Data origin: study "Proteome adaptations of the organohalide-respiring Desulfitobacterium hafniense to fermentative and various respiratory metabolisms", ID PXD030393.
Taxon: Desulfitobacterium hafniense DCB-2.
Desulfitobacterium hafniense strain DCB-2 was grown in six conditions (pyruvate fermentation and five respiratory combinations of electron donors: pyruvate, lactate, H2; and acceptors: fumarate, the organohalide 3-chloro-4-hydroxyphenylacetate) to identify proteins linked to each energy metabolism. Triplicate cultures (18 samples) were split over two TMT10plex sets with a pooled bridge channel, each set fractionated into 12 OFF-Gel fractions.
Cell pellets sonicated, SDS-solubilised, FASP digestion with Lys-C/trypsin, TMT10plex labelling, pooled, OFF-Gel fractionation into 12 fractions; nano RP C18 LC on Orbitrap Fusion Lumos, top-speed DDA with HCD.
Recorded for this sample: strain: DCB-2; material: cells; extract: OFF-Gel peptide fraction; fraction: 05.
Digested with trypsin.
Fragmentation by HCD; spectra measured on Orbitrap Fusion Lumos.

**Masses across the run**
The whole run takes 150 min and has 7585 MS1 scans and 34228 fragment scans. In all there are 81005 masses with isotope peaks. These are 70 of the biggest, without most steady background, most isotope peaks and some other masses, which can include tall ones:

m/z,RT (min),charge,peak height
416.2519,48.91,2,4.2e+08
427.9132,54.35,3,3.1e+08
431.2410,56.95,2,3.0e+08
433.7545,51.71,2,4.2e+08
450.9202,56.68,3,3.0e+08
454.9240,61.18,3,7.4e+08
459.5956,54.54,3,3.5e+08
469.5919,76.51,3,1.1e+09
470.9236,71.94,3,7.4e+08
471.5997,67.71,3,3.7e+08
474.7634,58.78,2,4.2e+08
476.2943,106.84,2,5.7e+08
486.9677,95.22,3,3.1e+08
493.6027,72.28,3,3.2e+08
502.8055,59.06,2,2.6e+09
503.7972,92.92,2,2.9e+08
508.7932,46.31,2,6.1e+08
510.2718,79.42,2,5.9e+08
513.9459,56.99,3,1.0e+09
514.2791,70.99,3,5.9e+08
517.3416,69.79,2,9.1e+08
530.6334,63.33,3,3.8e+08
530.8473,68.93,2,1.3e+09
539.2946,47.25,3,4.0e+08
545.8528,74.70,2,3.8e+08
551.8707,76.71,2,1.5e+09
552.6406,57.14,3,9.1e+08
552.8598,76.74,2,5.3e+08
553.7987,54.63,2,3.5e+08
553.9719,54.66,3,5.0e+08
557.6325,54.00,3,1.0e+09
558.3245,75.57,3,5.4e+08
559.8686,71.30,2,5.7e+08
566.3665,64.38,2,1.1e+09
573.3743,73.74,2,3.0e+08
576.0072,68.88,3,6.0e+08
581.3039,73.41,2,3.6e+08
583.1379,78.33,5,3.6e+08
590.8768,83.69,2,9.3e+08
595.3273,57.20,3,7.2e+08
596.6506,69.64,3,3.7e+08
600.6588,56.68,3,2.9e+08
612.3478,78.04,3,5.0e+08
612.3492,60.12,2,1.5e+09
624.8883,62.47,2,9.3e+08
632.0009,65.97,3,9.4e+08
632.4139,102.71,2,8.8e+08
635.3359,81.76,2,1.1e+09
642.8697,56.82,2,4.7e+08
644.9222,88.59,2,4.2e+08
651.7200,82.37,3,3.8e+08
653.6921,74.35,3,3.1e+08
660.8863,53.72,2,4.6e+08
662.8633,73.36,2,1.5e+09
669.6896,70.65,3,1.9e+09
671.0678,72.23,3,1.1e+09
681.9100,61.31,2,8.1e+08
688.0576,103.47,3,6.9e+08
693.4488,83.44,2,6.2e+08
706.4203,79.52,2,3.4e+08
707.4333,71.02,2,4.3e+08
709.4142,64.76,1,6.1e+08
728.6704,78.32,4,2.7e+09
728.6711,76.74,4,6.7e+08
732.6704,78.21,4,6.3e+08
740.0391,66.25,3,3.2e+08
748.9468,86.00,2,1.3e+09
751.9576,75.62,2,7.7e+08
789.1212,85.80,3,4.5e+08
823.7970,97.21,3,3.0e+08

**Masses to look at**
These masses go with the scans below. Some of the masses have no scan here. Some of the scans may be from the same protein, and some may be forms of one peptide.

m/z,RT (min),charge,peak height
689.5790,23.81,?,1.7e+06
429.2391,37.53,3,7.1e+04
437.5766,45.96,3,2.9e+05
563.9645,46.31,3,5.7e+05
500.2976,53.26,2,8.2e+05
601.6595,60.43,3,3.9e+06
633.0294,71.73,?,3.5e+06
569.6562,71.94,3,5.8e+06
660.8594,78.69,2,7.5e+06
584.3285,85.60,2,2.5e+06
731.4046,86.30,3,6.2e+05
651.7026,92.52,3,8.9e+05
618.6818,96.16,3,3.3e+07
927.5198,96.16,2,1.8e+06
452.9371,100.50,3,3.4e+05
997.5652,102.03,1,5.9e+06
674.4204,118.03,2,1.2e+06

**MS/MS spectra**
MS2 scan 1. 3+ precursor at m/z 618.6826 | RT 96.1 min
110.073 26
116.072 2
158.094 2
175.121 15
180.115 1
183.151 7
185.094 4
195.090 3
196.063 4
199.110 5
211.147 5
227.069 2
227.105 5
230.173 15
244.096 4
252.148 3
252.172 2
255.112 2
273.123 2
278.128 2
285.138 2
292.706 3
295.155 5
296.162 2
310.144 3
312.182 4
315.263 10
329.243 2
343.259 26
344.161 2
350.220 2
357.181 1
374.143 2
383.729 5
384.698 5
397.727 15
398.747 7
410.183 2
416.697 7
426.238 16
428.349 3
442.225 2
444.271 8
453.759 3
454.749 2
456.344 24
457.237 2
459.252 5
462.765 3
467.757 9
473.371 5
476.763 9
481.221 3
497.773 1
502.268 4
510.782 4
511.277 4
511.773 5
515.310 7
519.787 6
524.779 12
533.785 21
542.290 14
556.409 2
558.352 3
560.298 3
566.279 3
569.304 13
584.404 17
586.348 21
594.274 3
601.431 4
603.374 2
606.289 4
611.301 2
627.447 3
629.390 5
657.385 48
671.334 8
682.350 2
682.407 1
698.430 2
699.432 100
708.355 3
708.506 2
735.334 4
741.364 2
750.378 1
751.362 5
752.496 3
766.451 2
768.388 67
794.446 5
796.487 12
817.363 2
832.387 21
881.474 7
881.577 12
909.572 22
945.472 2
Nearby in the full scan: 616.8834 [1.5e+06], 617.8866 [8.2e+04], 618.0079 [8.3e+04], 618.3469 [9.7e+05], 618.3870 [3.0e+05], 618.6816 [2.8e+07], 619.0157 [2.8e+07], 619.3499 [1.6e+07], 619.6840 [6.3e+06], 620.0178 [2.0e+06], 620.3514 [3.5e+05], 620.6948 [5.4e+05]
Fragment ions:
175.121	y1
312.182	y2
459.252	y3
606.289	y4
735.334	y5
832.387	y6
416.697	y6^2
945.472	y7
343.259	b1
456.344	b2
584.404	b3
699.432	b4
796.487	b5
909.572	b6
158.094	y1-17
295.155	y2-17
442.225	y3-17
542.290	y4-64
671.334	y5-64
768.388	y6-64
384.698	y6-64^2
881.474	y7-64
569.304	y9-18^2
682.407	b4-17
315.263	a1
428.349	a2
556.409	a3
881.577	a6
183.151	int(PL-28)
199.110	int(PE-28)
211.147	int(PL)
227.105	int(PE)
244.096	int(QD)
285.138	int(FH)
357.181	int(IQD)
374.143	int(PEM(ox))
110.073	H immonium
230.173	cleaved tag
Candidates, best first:
* (tmt)-IIQDPLIPEM(ox)FHR: 99%
Source protein: Transcriptional regulator, Crp/Fnr family (Dhaf_0714, B8FVZ2)

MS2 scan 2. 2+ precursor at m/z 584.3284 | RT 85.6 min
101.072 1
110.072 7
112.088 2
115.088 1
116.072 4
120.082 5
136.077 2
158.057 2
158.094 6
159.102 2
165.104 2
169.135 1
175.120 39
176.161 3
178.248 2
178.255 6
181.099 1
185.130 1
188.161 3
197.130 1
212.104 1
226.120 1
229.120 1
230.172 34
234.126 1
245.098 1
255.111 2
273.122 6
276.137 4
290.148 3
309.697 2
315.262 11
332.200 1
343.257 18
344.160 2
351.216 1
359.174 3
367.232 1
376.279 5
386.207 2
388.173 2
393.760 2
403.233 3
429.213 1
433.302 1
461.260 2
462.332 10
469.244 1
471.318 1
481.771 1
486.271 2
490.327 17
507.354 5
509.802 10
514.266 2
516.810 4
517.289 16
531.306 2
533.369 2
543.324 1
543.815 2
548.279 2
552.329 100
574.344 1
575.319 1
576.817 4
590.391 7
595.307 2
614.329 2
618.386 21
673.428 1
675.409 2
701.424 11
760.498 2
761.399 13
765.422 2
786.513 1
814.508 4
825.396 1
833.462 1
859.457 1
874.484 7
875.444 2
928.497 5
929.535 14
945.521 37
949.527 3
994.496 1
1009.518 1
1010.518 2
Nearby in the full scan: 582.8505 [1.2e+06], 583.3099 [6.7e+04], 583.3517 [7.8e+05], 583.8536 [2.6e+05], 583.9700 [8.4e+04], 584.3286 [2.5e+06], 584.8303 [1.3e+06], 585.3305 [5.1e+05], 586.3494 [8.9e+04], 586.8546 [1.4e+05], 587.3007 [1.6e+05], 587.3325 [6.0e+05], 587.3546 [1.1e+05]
Fragment ions:
175.120	y1
290.148	y2
403.233	y3
825.396	y6
343.257	b1
490.327	b2
618.386	b3
765.422	b4
158.094	y1-17
273.122	y2-17
386.207	y3-17
486.271	y4-64
614.329	y5-64
761.399	y6-64
701.424	b4-64
814.508	b5-64
929.535	b6-64
315.262	a1
462.332	a2
590.391	a3
552.329	precursor-64^2
575.319	precursor-18^2
101.072	Q immonium
112.088	R-17 immonium
120.082	F immonium
230.172	cleaved tag
Candidates, best first:
* (tmt)-LFQM(ox)LDR: 99%
Source protein: Transcriptional regulator, Crp/Fnr family (Dhaf_0714, B8FVZ2)

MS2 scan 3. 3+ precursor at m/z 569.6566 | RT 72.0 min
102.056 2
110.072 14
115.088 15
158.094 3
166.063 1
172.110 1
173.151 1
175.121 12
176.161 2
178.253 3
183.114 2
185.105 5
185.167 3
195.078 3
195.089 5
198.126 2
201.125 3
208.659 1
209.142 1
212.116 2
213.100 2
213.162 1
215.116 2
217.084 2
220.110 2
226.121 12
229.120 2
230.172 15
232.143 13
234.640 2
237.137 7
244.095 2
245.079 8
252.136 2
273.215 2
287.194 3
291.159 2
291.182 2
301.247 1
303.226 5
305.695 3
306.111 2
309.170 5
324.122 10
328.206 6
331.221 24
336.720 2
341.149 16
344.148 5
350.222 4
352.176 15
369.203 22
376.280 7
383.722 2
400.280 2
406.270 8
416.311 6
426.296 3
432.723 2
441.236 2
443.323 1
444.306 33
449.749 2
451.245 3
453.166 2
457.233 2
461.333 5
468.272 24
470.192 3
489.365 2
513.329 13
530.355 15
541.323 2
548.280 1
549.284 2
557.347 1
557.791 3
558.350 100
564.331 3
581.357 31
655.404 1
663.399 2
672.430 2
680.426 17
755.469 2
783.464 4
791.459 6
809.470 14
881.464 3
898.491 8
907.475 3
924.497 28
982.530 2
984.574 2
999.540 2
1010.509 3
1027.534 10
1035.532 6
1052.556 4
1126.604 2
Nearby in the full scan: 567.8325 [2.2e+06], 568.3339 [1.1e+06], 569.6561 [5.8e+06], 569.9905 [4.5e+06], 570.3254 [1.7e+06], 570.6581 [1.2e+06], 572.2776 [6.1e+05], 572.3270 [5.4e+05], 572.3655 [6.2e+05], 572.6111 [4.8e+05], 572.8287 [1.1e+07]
Fragment ions:
175.121	y1
232.143	y2
369.203	y3
185.105	y3^2
468.272	y4
234.640	y4^2
581.357	y5
291.182	y5^2
680.426	y6
809.470	y7
924.497	y8
1052.556	y9
331.221	b1
444.306	b2
558.350	b3
655.404	b4
783.464	b5
898.491	b6
1027.534	b7
1126.604	b8
158.094	y1-17
215.116	y2-17
352.176	y3-17
451.245	y4-17
564.331	y5-17
663.399	y6-17
791.459	y7-18
907.475	y8-17
1035.532	y9-17
426.296	b2-18
541.323	b3-17
881.464	b6-17
1010.509	b7-17
303.226	a1
416.311	a2
530.355	a3
755.469	a5
999.540	a7
185.167	int(VL-28)
195.089	int(HG)
198.126	int(PQ-28)
201.125	int(EV-28)
209.142	int(VH-28)
213.162	int(VL)
217.084	int(DE-28)
226.121	int(PQ)
229.120	int(EV)
237.137	int(VH)
244.095	int(QD)
245.079	int(DE)
341.149	int(PQD)
344.148	int(DEV)
350.222	int(LVH)
457.233	int(DEVL)
470.192	int(PQDE)
102.056	E immonium
110.072	H immonium
230.172	cleaved tag
Candidates, best first:
* (tmt)-TLNPQDEVLVHGR: 99%
Source protein: Phenazine biosynthesis protein PhzF family (Dhaf_2532, B8FUE5)

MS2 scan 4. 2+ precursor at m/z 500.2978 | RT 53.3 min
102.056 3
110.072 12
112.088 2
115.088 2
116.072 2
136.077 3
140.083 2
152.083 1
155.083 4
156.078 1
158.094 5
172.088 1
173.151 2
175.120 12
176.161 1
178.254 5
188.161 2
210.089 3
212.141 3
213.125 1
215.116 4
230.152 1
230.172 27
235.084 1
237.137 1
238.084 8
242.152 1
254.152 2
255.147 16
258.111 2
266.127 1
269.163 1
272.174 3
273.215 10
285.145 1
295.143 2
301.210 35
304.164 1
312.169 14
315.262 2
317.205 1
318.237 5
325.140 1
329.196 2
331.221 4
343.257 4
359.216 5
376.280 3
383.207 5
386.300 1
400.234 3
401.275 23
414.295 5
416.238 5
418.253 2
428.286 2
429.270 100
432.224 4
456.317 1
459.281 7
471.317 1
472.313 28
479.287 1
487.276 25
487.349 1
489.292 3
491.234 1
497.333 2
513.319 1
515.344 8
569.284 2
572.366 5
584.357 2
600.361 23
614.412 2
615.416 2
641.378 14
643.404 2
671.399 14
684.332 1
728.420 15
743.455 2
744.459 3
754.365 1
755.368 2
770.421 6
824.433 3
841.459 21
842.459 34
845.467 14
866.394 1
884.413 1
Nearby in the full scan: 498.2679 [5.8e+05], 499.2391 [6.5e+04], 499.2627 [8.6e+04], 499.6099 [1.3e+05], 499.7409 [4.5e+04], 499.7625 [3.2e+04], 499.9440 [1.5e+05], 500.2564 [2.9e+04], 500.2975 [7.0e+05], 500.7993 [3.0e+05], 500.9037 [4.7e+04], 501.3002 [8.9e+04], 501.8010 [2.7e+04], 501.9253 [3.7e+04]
Fragment ions:
175.120	y1
272.174	y2
329.196	y3
400.234	y4
513.319	y5
584.357	y6
641.378	y7
359.216	b1
416.238	b2
487.276	b3
600.361	b4
671.399	b5
728.420	b6
158.094	y1-17
255.147	y2-17
312.169	y3-17
383.207	y4-17
331.221	a1
459.281	a3
572.366	a4
643.404	a5
242.152	int(GAI)
102.056	E immonium
112.088	R-17 immonium
230.172	cleaved tag
Candidates, best first:
* (tmt)-EGAIAGPR: 99%
Source protein: DNA repair protein RadA (radA, B8G1T4)

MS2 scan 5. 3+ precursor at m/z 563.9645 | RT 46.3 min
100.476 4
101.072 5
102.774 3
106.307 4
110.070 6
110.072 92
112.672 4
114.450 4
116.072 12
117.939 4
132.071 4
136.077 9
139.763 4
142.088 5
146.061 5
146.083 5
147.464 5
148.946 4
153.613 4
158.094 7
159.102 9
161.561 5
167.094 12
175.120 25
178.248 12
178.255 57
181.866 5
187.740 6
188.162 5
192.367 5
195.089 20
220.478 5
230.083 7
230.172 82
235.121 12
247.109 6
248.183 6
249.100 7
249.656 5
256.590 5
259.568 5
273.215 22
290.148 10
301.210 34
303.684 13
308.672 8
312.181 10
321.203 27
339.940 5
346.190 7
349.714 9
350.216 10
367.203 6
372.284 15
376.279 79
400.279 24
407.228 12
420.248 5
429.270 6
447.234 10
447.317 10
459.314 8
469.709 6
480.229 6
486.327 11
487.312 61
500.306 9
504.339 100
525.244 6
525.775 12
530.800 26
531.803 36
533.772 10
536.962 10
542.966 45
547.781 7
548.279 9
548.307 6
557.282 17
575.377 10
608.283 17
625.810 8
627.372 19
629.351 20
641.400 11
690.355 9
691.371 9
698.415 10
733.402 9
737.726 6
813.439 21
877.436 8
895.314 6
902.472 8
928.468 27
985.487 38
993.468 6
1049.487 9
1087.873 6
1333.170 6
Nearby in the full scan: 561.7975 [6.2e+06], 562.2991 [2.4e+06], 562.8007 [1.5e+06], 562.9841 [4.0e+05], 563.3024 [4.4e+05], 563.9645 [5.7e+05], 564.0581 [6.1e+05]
Fragment ions:
376.279	y1
504.339	y2
641.400	y3
321.203	y3^2
698.415	y4
349.714	y4^2
407.228	y5^2
301.210	b1
400.279	b2
487.312	b3
691.371	b5
877.436	b7
1049.487	b9
486.327	y2-18
627.372	b5-64
813.439	b7-64
928.468	b8-64
985.487	b9-64
273.215	a1
372.284	a2
459.314	a3
101.072	Q immonium
110.072	H immonium
230.172	cleaved tag
Candidates, best first:
* (tmt)-AVSM(ox)GADDGHQK(tmt): 99%
Source protein: Transcriptional regulator, Crp/Fnr family (Dhaf_0714, B8FVZ2)

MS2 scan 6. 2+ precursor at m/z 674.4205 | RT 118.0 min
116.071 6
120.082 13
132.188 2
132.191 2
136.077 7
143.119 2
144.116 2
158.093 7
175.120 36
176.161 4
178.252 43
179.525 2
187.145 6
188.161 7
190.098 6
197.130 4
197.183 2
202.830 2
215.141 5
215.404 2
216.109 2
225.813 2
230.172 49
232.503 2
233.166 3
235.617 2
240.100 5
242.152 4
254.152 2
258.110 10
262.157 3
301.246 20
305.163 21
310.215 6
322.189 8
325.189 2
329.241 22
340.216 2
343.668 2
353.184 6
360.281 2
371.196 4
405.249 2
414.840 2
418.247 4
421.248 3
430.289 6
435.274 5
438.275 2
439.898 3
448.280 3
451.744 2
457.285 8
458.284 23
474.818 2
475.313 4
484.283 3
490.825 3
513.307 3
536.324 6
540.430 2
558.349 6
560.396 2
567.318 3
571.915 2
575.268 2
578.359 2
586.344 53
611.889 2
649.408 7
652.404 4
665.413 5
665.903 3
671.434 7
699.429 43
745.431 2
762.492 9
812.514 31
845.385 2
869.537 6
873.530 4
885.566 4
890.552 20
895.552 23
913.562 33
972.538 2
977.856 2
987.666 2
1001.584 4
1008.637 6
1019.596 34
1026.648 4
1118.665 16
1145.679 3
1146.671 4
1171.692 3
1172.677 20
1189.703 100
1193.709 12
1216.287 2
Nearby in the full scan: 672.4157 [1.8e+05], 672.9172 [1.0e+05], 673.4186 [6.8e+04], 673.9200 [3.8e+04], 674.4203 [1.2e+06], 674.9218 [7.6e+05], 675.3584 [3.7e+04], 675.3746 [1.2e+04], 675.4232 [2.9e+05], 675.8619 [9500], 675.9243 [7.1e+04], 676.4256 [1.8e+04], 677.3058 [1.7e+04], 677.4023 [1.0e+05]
Fragment ions:
175.120	y1
322.189	y2
435.274	y3
536.324	y4
649.408	y5
762.492	y6
890.552	y7
1019.596	y8
329.241	b1
458.284	b2
586.344	b3
699.429	b4
812.514	b5
913.562	b6
1026.648	b7
158.093	y1-17
305.163	y2-17
418.247	y3-17
873.530	y7-17
1001.584	y8-18
895.552	b6-18
1008.637	b7-18
301.246	a1
430.289	a2
558.349	a3
671.434	a4
885.566	a6
665.413	precursor-18^2
665.903	precursor-17^2
187.145	int(LT-28)
197.130	int(LT-18)
215.141	int(LT)
240.100	int(EQ-18)
242.152	int(QI)
258.110	int(EQ)
353.184	int(EQI-18)
371.196	int(EQI)
484.283	int(EQIL)
120.082	F immonium
230.172	cleaved tag
Candidates, best first:
* (tmt)-VEQILTIFR: 99%
Source protein: Transcriptional regulator, Crp/Fnr family (Dhaf_0714, B8FVZ2)

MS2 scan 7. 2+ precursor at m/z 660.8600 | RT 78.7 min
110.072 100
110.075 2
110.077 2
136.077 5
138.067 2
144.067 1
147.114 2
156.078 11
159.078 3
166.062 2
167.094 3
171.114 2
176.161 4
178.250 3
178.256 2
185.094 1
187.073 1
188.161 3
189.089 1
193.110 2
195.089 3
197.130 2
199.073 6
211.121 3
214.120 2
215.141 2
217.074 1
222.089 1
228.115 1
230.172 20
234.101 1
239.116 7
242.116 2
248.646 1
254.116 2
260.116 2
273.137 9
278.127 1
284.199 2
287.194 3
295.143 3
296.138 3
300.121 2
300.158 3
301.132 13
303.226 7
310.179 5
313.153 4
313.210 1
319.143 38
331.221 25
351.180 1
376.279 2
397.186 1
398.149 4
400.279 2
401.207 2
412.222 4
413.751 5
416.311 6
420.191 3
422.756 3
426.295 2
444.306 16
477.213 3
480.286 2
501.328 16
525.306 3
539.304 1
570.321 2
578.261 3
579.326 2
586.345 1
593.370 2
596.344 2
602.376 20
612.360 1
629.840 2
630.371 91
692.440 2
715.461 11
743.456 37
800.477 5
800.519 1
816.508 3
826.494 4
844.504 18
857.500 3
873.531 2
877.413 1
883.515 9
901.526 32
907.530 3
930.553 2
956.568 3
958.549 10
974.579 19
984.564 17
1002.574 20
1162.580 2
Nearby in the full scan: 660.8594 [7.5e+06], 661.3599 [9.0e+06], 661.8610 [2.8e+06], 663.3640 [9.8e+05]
Fragment ions:
319.143	y2
420.191	y3
477.213	y4
578.261	y5
877.413	y8
331.221	b1
444.306	b2
501.328	b3
630.371	b4
743.456	b5
844.504	b6
901.526	b7
1002.574	b8
570.321	b9^2
301.132	y2-18
426.295	b2-18
612.360	b4-18
826.494	b6-18
883.515	b7-18
984.564	b8-18
303.226	a1
416.311	a2
602.376	a4
715.461	a5
816.508	a6
873.531	a7
974.579	a8
159.078	int(TG)
171.114	int(IG)
187.073	int(GE)
197.130	int(IT-18)
211.121	int(TH-28)
215.141	int(IT)
239.116	int(TH)
278.127	int(GTH-18)
296.138	int(GTH)
300.158	int(IGE)
397.186	int(TGTH)
401.207	int(GEIT)
110.072	H immonium
136.077	Y immonium
230.172	cleaved tag
Candidates, best first:
* (tmt)-TIGEITGTHY: 99%
Source protein: Transcriptional regulator, Crp/Fnr family (Dhaf_0714, B8FVZ2)

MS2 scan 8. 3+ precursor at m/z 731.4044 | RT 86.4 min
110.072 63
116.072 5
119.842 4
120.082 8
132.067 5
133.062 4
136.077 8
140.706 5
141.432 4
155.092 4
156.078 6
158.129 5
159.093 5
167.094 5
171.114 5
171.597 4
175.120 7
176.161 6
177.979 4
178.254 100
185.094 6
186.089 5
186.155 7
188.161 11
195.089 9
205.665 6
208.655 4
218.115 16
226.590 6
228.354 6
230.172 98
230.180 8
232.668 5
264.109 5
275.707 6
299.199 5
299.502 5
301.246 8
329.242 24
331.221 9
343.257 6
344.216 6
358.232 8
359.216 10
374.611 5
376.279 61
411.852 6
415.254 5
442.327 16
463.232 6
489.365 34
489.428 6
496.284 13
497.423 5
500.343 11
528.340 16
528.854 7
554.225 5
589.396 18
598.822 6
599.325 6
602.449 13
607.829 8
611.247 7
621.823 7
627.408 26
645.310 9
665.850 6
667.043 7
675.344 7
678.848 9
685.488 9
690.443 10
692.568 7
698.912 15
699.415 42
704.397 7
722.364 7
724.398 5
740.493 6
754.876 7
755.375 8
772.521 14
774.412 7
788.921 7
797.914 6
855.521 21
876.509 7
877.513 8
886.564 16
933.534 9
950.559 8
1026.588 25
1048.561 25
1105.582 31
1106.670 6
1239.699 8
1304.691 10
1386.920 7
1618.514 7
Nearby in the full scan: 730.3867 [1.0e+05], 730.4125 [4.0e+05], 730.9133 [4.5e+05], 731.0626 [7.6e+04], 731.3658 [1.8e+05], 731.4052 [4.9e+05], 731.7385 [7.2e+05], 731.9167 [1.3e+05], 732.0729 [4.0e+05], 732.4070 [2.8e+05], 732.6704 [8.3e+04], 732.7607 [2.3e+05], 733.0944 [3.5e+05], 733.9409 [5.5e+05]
Fragment ions:
376.279	y1
489.365	y2
602.449	y3
950.559	y6
329.242	b1
442.327	b2
589.396	b3
690.443	b4
876.509	b6
933.534	b7
1048.561	b8
1105.582	b9
621.823	b10^2
678.848	b11^2
722.364	b12^2
685.488	y4-64
772.521	y5-64
886.564	y6-64
301.246	a1
110.072	H immonium
120.082	F immonium
230.172	cleaved tag
Candidates, best first:
* (tmt)-VLFTGEGDGHNSM(ox)IIK(tmt): 99%
Source protein: Transport system permease protein (Dhaf_0026, B8FXZ0)

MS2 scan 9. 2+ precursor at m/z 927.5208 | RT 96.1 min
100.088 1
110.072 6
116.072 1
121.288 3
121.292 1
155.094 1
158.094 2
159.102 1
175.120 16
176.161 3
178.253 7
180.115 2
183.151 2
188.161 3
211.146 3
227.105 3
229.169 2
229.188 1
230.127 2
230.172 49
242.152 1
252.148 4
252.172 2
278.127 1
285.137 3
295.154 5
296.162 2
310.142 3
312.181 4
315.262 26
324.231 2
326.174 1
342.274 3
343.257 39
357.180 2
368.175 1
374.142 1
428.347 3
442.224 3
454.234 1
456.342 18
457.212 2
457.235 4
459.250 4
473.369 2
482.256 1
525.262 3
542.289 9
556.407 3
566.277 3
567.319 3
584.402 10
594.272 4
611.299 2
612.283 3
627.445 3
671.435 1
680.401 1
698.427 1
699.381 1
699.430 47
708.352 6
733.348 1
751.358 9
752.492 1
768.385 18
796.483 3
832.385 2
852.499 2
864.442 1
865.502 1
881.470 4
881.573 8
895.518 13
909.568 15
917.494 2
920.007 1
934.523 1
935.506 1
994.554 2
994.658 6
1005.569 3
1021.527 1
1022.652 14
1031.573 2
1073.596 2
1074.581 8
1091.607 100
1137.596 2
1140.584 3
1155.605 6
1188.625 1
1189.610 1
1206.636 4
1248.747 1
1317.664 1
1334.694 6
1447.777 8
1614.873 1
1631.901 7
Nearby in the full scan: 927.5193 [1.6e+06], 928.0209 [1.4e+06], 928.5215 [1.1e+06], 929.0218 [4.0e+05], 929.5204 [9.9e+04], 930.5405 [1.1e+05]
The same neutral mass as scan 1, at another charge and at about the same time. Shared peaks include scan 1's b3, b4, b5, b6, y1, y2, y3 and y6.
Fragment ions:
175.120	y1
312.181	y2
459.250	y3
832.385	y6
1155.605	y9
343.257	b1
456.342	b2
584.402	b3
699.430	b4
796.483	b5
909.568	b6
1022.652	b7
1248.747	b9
158.094	y1-17
295.154	y2-17
442.224	y3-17
542.289	y4-64
768.385	y6-64
881.470	y7-64
994.554	y8-64
1091.607	y9-64
1137.596	y9-18
1206.636	y10-64
1334.694	y11-64
1447.777	y12-64
315.262	a1
428.347	a2
556.407	a3
671.435	a4
881.573	a6
994.658	a7
895.518	precursor-64^2
324.231	int(PLI)
326.174	int(DPL)
357.180	int(IQD)
374.142	int(PEM(ox))
454.234	int(IQDP)
110.072	H immonium
230.172	cleaved tag
Candidates, best first:
* (tmt)-IIQDPLIPEM(ox)FHR: 99%
Source protein: Transcriptional regulator, Crp/Fnr family (Dhaf_0714, B8FVZ2)

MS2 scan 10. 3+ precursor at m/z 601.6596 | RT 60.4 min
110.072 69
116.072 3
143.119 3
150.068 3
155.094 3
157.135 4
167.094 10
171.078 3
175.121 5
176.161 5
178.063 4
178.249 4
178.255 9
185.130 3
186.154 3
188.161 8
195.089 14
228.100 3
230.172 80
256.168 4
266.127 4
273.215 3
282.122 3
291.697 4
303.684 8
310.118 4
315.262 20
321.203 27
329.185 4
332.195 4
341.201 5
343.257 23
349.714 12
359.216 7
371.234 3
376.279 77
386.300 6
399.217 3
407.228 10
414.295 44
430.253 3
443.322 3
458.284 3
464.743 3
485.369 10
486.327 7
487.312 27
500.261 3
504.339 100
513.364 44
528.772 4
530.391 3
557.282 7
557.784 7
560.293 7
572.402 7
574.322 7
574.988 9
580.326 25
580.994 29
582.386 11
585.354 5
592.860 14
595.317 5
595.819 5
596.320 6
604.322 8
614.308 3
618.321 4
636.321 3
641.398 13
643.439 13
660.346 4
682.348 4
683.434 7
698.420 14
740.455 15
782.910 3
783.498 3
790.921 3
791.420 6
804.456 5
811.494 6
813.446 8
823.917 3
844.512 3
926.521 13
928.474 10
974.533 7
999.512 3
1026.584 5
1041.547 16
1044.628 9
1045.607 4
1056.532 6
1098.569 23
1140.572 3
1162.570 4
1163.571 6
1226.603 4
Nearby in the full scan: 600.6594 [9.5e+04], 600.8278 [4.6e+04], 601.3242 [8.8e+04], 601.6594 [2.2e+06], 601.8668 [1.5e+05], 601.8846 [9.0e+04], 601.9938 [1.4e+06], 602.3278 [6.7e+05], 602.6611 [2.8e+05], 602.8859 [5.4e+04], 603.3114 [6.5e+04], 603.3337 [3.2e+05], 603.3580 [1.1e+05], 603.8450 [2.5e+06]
Compared with scan 5, the neutral mass is about 113.09 Da heavier. The peaks in common include that scan's y1, y2, y3, y3^2, y4, y4^2 and y5^2. Moved by the same mass: that scan's b1 to 414.295 (b2 here), b2 to 513.364 (b3 here), b5 to 804.456 (b6 here), b9 to 1162.570 (b10 here).
Fragment ions:
376.279	y1
504.339	y2
641.398	y3
321.203	y3^2
698.420	y4
349.714	y4^2
813.446	y5
407.228	y5^2
928.474	y6
464.743	y6^2
999.512	y7
500.261	y7^2
1056.532	y8
528.772	y8^2
343.257	b1
414.295	b2
513.364	b3
804.456	b6
1162.570	b10
486.327	y2-18
487.312	y2-17
341.201	y4-17^2
1226.603	y10-64
582.386	b4-18
683.434	b5-64
740.455	b6-64
811.494	b7-64
926.521	b8-64
1041.547	b9-64
1098.569	b10-64
315.262	a1
386.300	a2
485.369	a3
580.326	precursor-64^3
167.094	int(GH-28)
195.089	int(GH)
266.127	int(HQ)
310.118	int(DGH)
110.072	H immonium
230.172	cleaved tag
1163.571	b10 isotope
Candidates, best first:
* (tmt)-LAVSM(ox)GADDGHQK(tmt): 99%
Source protein: Transcriptional regulator, Crp/Fnr family (Dhaf_0714, B8FVZ2)

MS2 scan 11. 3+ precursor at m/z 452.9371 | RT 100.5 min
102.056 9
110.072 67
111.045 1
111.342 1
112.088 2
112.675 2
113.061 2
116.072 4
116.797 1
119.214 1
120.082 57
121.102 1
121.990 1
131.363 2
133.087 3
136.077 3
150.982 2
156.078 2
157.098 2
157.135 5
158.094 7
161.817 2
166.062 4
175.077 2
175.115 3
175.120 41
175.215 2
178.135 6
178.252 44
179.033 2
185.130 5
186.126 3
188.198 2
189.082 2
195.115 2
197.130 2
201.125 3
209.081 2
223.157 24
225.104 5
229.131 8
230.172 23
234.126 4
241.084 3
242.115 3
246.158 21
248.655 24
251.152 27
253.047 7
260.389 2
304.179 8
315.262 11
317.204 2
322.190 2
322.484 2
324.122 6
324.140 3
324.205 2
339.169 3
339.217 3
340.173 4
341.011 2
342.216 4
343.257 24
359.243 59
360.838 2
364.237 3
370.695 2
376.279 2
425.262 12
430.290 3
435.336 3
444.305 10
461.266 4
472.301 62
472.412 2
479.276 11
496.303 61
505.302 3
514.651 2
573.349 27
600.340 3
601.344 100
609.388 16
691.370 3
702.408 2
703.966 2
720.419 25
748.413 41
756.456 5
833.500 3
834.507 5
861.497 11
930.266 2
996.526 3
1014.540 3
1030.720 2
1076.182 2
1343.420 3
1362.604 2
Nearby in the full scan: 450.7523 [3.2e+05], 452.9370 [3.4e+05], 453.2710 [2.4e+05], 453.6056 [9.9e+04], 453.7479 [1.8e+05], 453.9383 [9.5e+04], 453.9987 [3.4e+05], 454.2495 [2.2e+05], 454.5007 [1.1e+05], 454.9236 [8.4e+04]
Fragment ions:
175.120	y1
246.158	y2
359.243	y3
496.303	y4
248.655	y4^2
609.388	y5
756.456	y6
1014.540	y8
343.257	b1
472.301	b2
601.344	b3
748.413	b4
861.497	b5
158.094	y1-17
229.131	y2-17
342.216	y3-17
479.276	y4-17
996.526	y8-18
315.262	a1
444.305	a2
573.349	a3
720.419	a4
833.500	a5
157.135	int(LA-28)
185.130	int(LA)
223.157	int(LH-28)
251.152	int(LH)
322.190	int(HLA)
364.237	int(LHL)
102.056	E immonium
110.072	H immonium
112.088	R-17 immonium
120.082	F immonium
230.172	cleaved tag
Candidates, best first:
* (tmt)-LEQ(deam)FLHLAR: 99%
Source protein: Transcriptional regulator, Crp/Fnr family (Dhaf_0714, B8FVZ2)

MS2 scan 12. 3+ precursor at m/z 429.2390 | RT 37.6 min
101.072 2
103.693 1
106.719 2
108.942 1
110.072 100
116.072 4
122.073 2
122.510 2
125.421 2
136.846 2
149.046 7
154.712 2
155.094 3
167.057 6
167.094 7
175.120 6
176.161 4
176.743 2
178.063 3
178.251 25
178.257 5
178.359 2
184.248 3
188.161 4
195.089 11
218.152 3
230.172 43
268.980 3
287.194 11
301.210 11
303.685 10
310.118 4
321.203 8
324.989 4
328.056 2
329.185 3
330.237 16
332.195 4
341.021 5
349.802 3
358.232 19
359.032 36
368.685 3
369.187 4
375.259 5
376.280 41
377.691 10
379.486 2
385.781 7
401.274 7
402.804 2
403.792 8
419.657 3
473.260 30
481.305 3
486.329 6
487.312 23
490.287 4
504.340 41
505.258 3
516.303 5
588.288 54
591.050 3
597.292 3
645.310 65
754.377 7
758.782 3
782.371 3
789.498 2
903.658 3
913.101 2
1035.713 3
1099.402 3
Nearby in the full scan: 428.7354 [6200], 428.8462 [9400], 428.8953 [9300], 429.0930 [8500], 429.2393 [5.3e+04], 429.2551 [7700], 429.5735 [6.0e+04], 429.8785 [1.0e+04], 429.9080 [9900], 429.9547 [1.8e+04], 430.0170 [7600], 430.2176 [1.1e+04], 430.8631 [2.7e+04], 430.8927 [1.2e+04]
Relative to scan 5, the neutral mass is about 404.18 Da lighter. Recurring here: scan 5's y1, y2 and y3^2. Moved by the same mass: that scan's b5 to 287.194 (b1 here), b7 to 473.260 (b3 here), b9 to 645.310 (b5 here).
Fragment ions:
376.280	y1
504.340	y2
321.203	y3^2
287.194	b1
358.232	b2
473.260	b3
588.288	b4
645.310	b5
782.371	b6
486.329	y2-18
487.312	y2-17
330.237	a2
754.377	a6
167.094	int(GH-28)
195.089	int(GH)
310.118	int(DGH)
101.072	Q immonium
110.072	H immonium
230.172	cleaved tag
Candidates, best first:
* (tmt)-GADDGHQK(tmt): 99%
Source protein: Transcriptional regulator, Crp/Fnr family (Dhaf_0714, B8FVZ2)

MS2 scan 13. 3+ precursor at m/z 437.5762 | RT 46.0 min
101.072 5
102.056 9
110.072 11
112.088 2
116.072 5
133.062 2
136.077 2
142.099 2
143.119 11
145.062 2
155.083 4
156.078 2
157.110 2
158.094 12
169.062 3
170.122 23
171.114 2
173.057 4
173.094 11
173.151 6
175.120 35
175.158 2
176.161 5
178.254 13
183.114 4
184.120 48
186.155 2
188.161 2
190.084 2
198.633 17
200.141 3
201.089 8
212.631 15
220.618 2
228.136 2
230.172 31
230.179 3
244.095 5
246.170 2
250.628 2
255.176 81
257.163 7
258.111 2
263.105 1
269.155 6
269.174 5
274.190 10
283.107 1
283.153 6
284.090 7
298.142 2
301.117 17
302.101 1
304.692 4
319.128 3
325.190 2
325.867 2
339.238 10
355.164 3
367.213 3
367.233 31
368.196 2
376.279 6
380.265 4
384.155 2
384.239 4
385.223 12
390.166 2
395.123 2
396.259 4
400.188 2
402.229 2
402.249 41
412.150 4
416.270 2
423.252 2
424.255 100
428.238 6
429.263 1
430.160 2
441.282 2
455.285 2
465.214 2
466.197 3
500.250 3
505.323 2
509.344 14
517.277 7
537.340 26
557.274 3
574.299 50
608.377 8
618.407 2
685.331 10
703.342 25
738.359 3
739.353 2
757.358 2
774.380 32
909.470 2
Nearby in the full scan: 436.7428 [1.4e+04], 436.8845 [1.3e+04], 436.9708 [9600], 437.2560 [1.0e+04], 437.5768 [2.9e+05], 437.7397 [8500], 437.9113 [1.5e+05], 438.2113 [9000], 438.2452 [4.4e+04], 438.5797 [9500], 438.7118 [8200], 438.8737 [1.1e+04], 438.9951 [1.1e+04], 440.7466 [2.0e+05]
Fragment ions:
175.120	y1
274.190	y2
402.249	y3
517.277	y4
574.299	y5
703.342	y6
774.380	y7
367.233	b1
184.120	b1^2
424.255	b2
212.631	b2^2
537.340	b3
269.174	b3^2
608.377	b4
304.692	b4^2
909.470	b7
157.110	y1-18
158.094	y1-17
257.163	y2-17
384.239	y3-18
385.223	y3-17
500.250	y4-17
250.628	y4-17^2
557.274	y5-17
685.331	y6-18
757.358	y7-17
339.238	a1
396.259	a2
509.344	a3
143.119	int(GI-28)
145.062	int(GD-28)
171.114	int(GI)
173.057	int(GD)
173.094	int(AE-28)
200.141	int(QV-28)
201.089	int(AE)
228.136	int(QV)
244.095	int(DQ)
258.111	int(AEG)
284.090	int(EGD-18)
301.117	int(GDQ)
302.101	int(EGD)
400.188	int(GDQV)
430.160	int(EGDQ)
101.072	Q immonium
102.056	E immonium
110.072	H immonium
112.088	R-17 immonium
230.172	cleaved tag
Candidates, best first:
* (tmt)-HGIAEGDQVR: 99%
Source protein: Molybdopterin oxidoreductase (Dhaf_0547, B8FUW8)

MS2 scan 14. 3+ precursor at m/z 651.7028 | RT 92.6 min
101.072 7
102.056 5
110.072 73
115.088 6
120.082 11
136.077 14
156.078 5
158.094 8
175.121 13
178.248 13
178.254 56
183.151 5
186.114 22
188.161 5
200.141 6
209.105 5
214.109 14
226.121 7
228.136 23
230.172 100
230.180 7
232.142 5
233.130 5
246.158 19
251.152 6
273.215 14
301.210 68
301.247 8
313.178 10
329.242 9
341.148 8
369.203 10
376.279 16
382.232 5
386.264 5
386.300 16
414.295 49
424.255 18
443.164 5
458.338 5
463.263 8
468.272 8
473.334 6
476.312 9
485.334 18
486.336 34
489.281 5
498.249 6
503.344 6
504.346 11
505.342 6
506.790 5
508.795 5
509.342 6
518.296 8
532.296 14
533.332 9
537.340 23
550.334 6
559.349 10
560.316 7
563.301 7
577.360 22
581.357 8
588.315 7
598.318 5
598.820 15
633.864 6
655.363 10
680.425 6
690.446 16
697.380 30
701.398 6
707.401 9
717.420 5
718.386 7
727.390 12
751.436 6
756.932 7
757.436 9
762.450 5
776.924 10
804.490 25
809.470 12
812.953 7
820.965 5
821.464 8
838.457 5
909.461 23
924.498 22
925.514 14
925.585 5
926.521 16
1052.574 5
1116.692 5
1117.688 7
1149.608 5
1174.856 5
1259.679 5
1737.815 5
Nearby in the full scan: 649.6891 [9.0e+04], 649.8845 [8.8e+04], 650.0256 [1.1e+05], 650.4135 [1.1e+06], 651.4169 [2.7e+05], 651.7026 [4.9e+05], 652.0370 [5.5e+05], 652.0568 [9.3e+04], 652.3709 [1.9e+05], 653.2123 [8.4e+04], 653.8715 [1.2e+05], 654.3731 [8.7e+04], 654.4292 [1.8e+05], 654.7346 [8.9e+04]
Compared with scan 3, this peptide measures about 246.14 Da heavier. The peaks in common include that scan's y1, y2, y3, y4, y5, y6, y7 and y8. Shifted by that mass: scan 3's b1 to 577.360 (b3 here), b2 to 690.446 (b4 here), b3 to 804.490 (b5 here).
Fragment ions:
175.121	y1
232.142	y2
369.203	y3
468.272	y4
581.357	y5
680.425	y6
809.470	y7
924.498	y8
1149.608	y10
329.242	b1
476.312	b2
577.360	b3
690.446	b4
804.490	b5
158.094	y1-17
559.349	b3-18
301.247	a1
341.148	int(PQD)
101.072	Q immonium
102.056	E immonium
110.072	H immonium
120.082	F immonium
230.172	cleaved tag
Candidates, best first:
* (tmt)-VFTLNPQDEVLVHGR: 99%
Source protein: Phenazine biosynthesis protein PhzF family (Dhaf_2532, B8FUE5)

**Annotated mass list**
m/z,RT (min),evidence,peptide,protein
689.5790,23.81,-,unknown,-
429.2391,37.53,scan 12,(tmt)-GADDGHQK(tmt),"Transcriptional regulator, Crp/Fnr family (B8FVZ2)"
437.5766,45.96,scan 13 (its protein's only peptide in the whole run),(tmt)-HGIAEGDQVR,Molybdopterin oxidoreductase (B8FUW8) (rests on one peptide)
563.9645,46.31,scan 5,(tmt)-AVSM(ox)GADDGHQK(tmt),"Transcriptional regulator, Crp/Fnr family (B8FVZ2)"
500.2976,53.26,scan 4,(tmt)-EGAIAGPR,radA
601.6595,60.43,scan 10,(tmt)-LAVSM(ox)GADDGHQK(tmt),"Transcriptional regulator, Crp/Fnr family (B8FVZ2)"
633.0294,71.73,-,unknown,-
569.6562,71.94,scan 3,(tmt)-TLNPQDEVLVHGR,Phenazine biosynthesis protein PhzF family (B8FUE5)
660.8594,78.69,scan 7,(tmt)-TIGEITGTHY,"Transcriptional regulator, Crp/Fnr family (B8FVZ2)"
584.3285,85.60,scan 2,(tmt)-LFQM(ox)LDR,"Transcriptional regulator, Crp/Fnr family (B8FVZ2)"
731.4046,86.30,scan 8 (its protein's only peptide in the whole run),(tmt)-VLFTGEGDGHNSM(ox)IIK(tmt),Transport system permease protein (B8FXZ0) (rests on one peptide)
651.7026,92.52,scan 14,(tmt)-VFTLNPQDEVLVHGR,Phenazine biosynthesis protein PhzF family (B8FUE5)
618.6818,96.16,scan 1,(tmt)-IIQDPLIPEM(ox)FHR,"Transcriptional regulator, Crp/Fnr family (B8FVZ2)"
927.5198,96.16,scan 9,(tmt)-IIQDPLIPEM(ox)FHR,"Transcriptional regulator, Crp/Fnr family (B8FVZ2)"
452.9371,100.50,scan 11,(tmt)-LEQ(deam)FLHLAR,"Transcriptional regulator, Crp/Fnr family (B8FVZ2)"
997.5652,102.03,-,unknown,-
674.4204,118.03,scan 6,(tmt)-VEQILTIFR,"Transcriptional regulator, Crp/Fnr family (B8FVZ2)"

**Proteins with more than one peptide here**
- Scans 1, 2, 5, 6, 7, 9, 10, 11 and 12: 8 peptides of Transcriptional regulator, Crp/Fnr family (Dhaf_0714, B8FVZ2). These scans cover residues 8-20, 24-32, 60-72, 109-117, 182-191 and 197-203 of its 232 residues.
- Scans 3 and 14: 2 peptides of Phenazine biosynthesis protein PhzF family (Dhaf_2532, B8FUE5). These scans cover residues 201-215 of its 301 residues.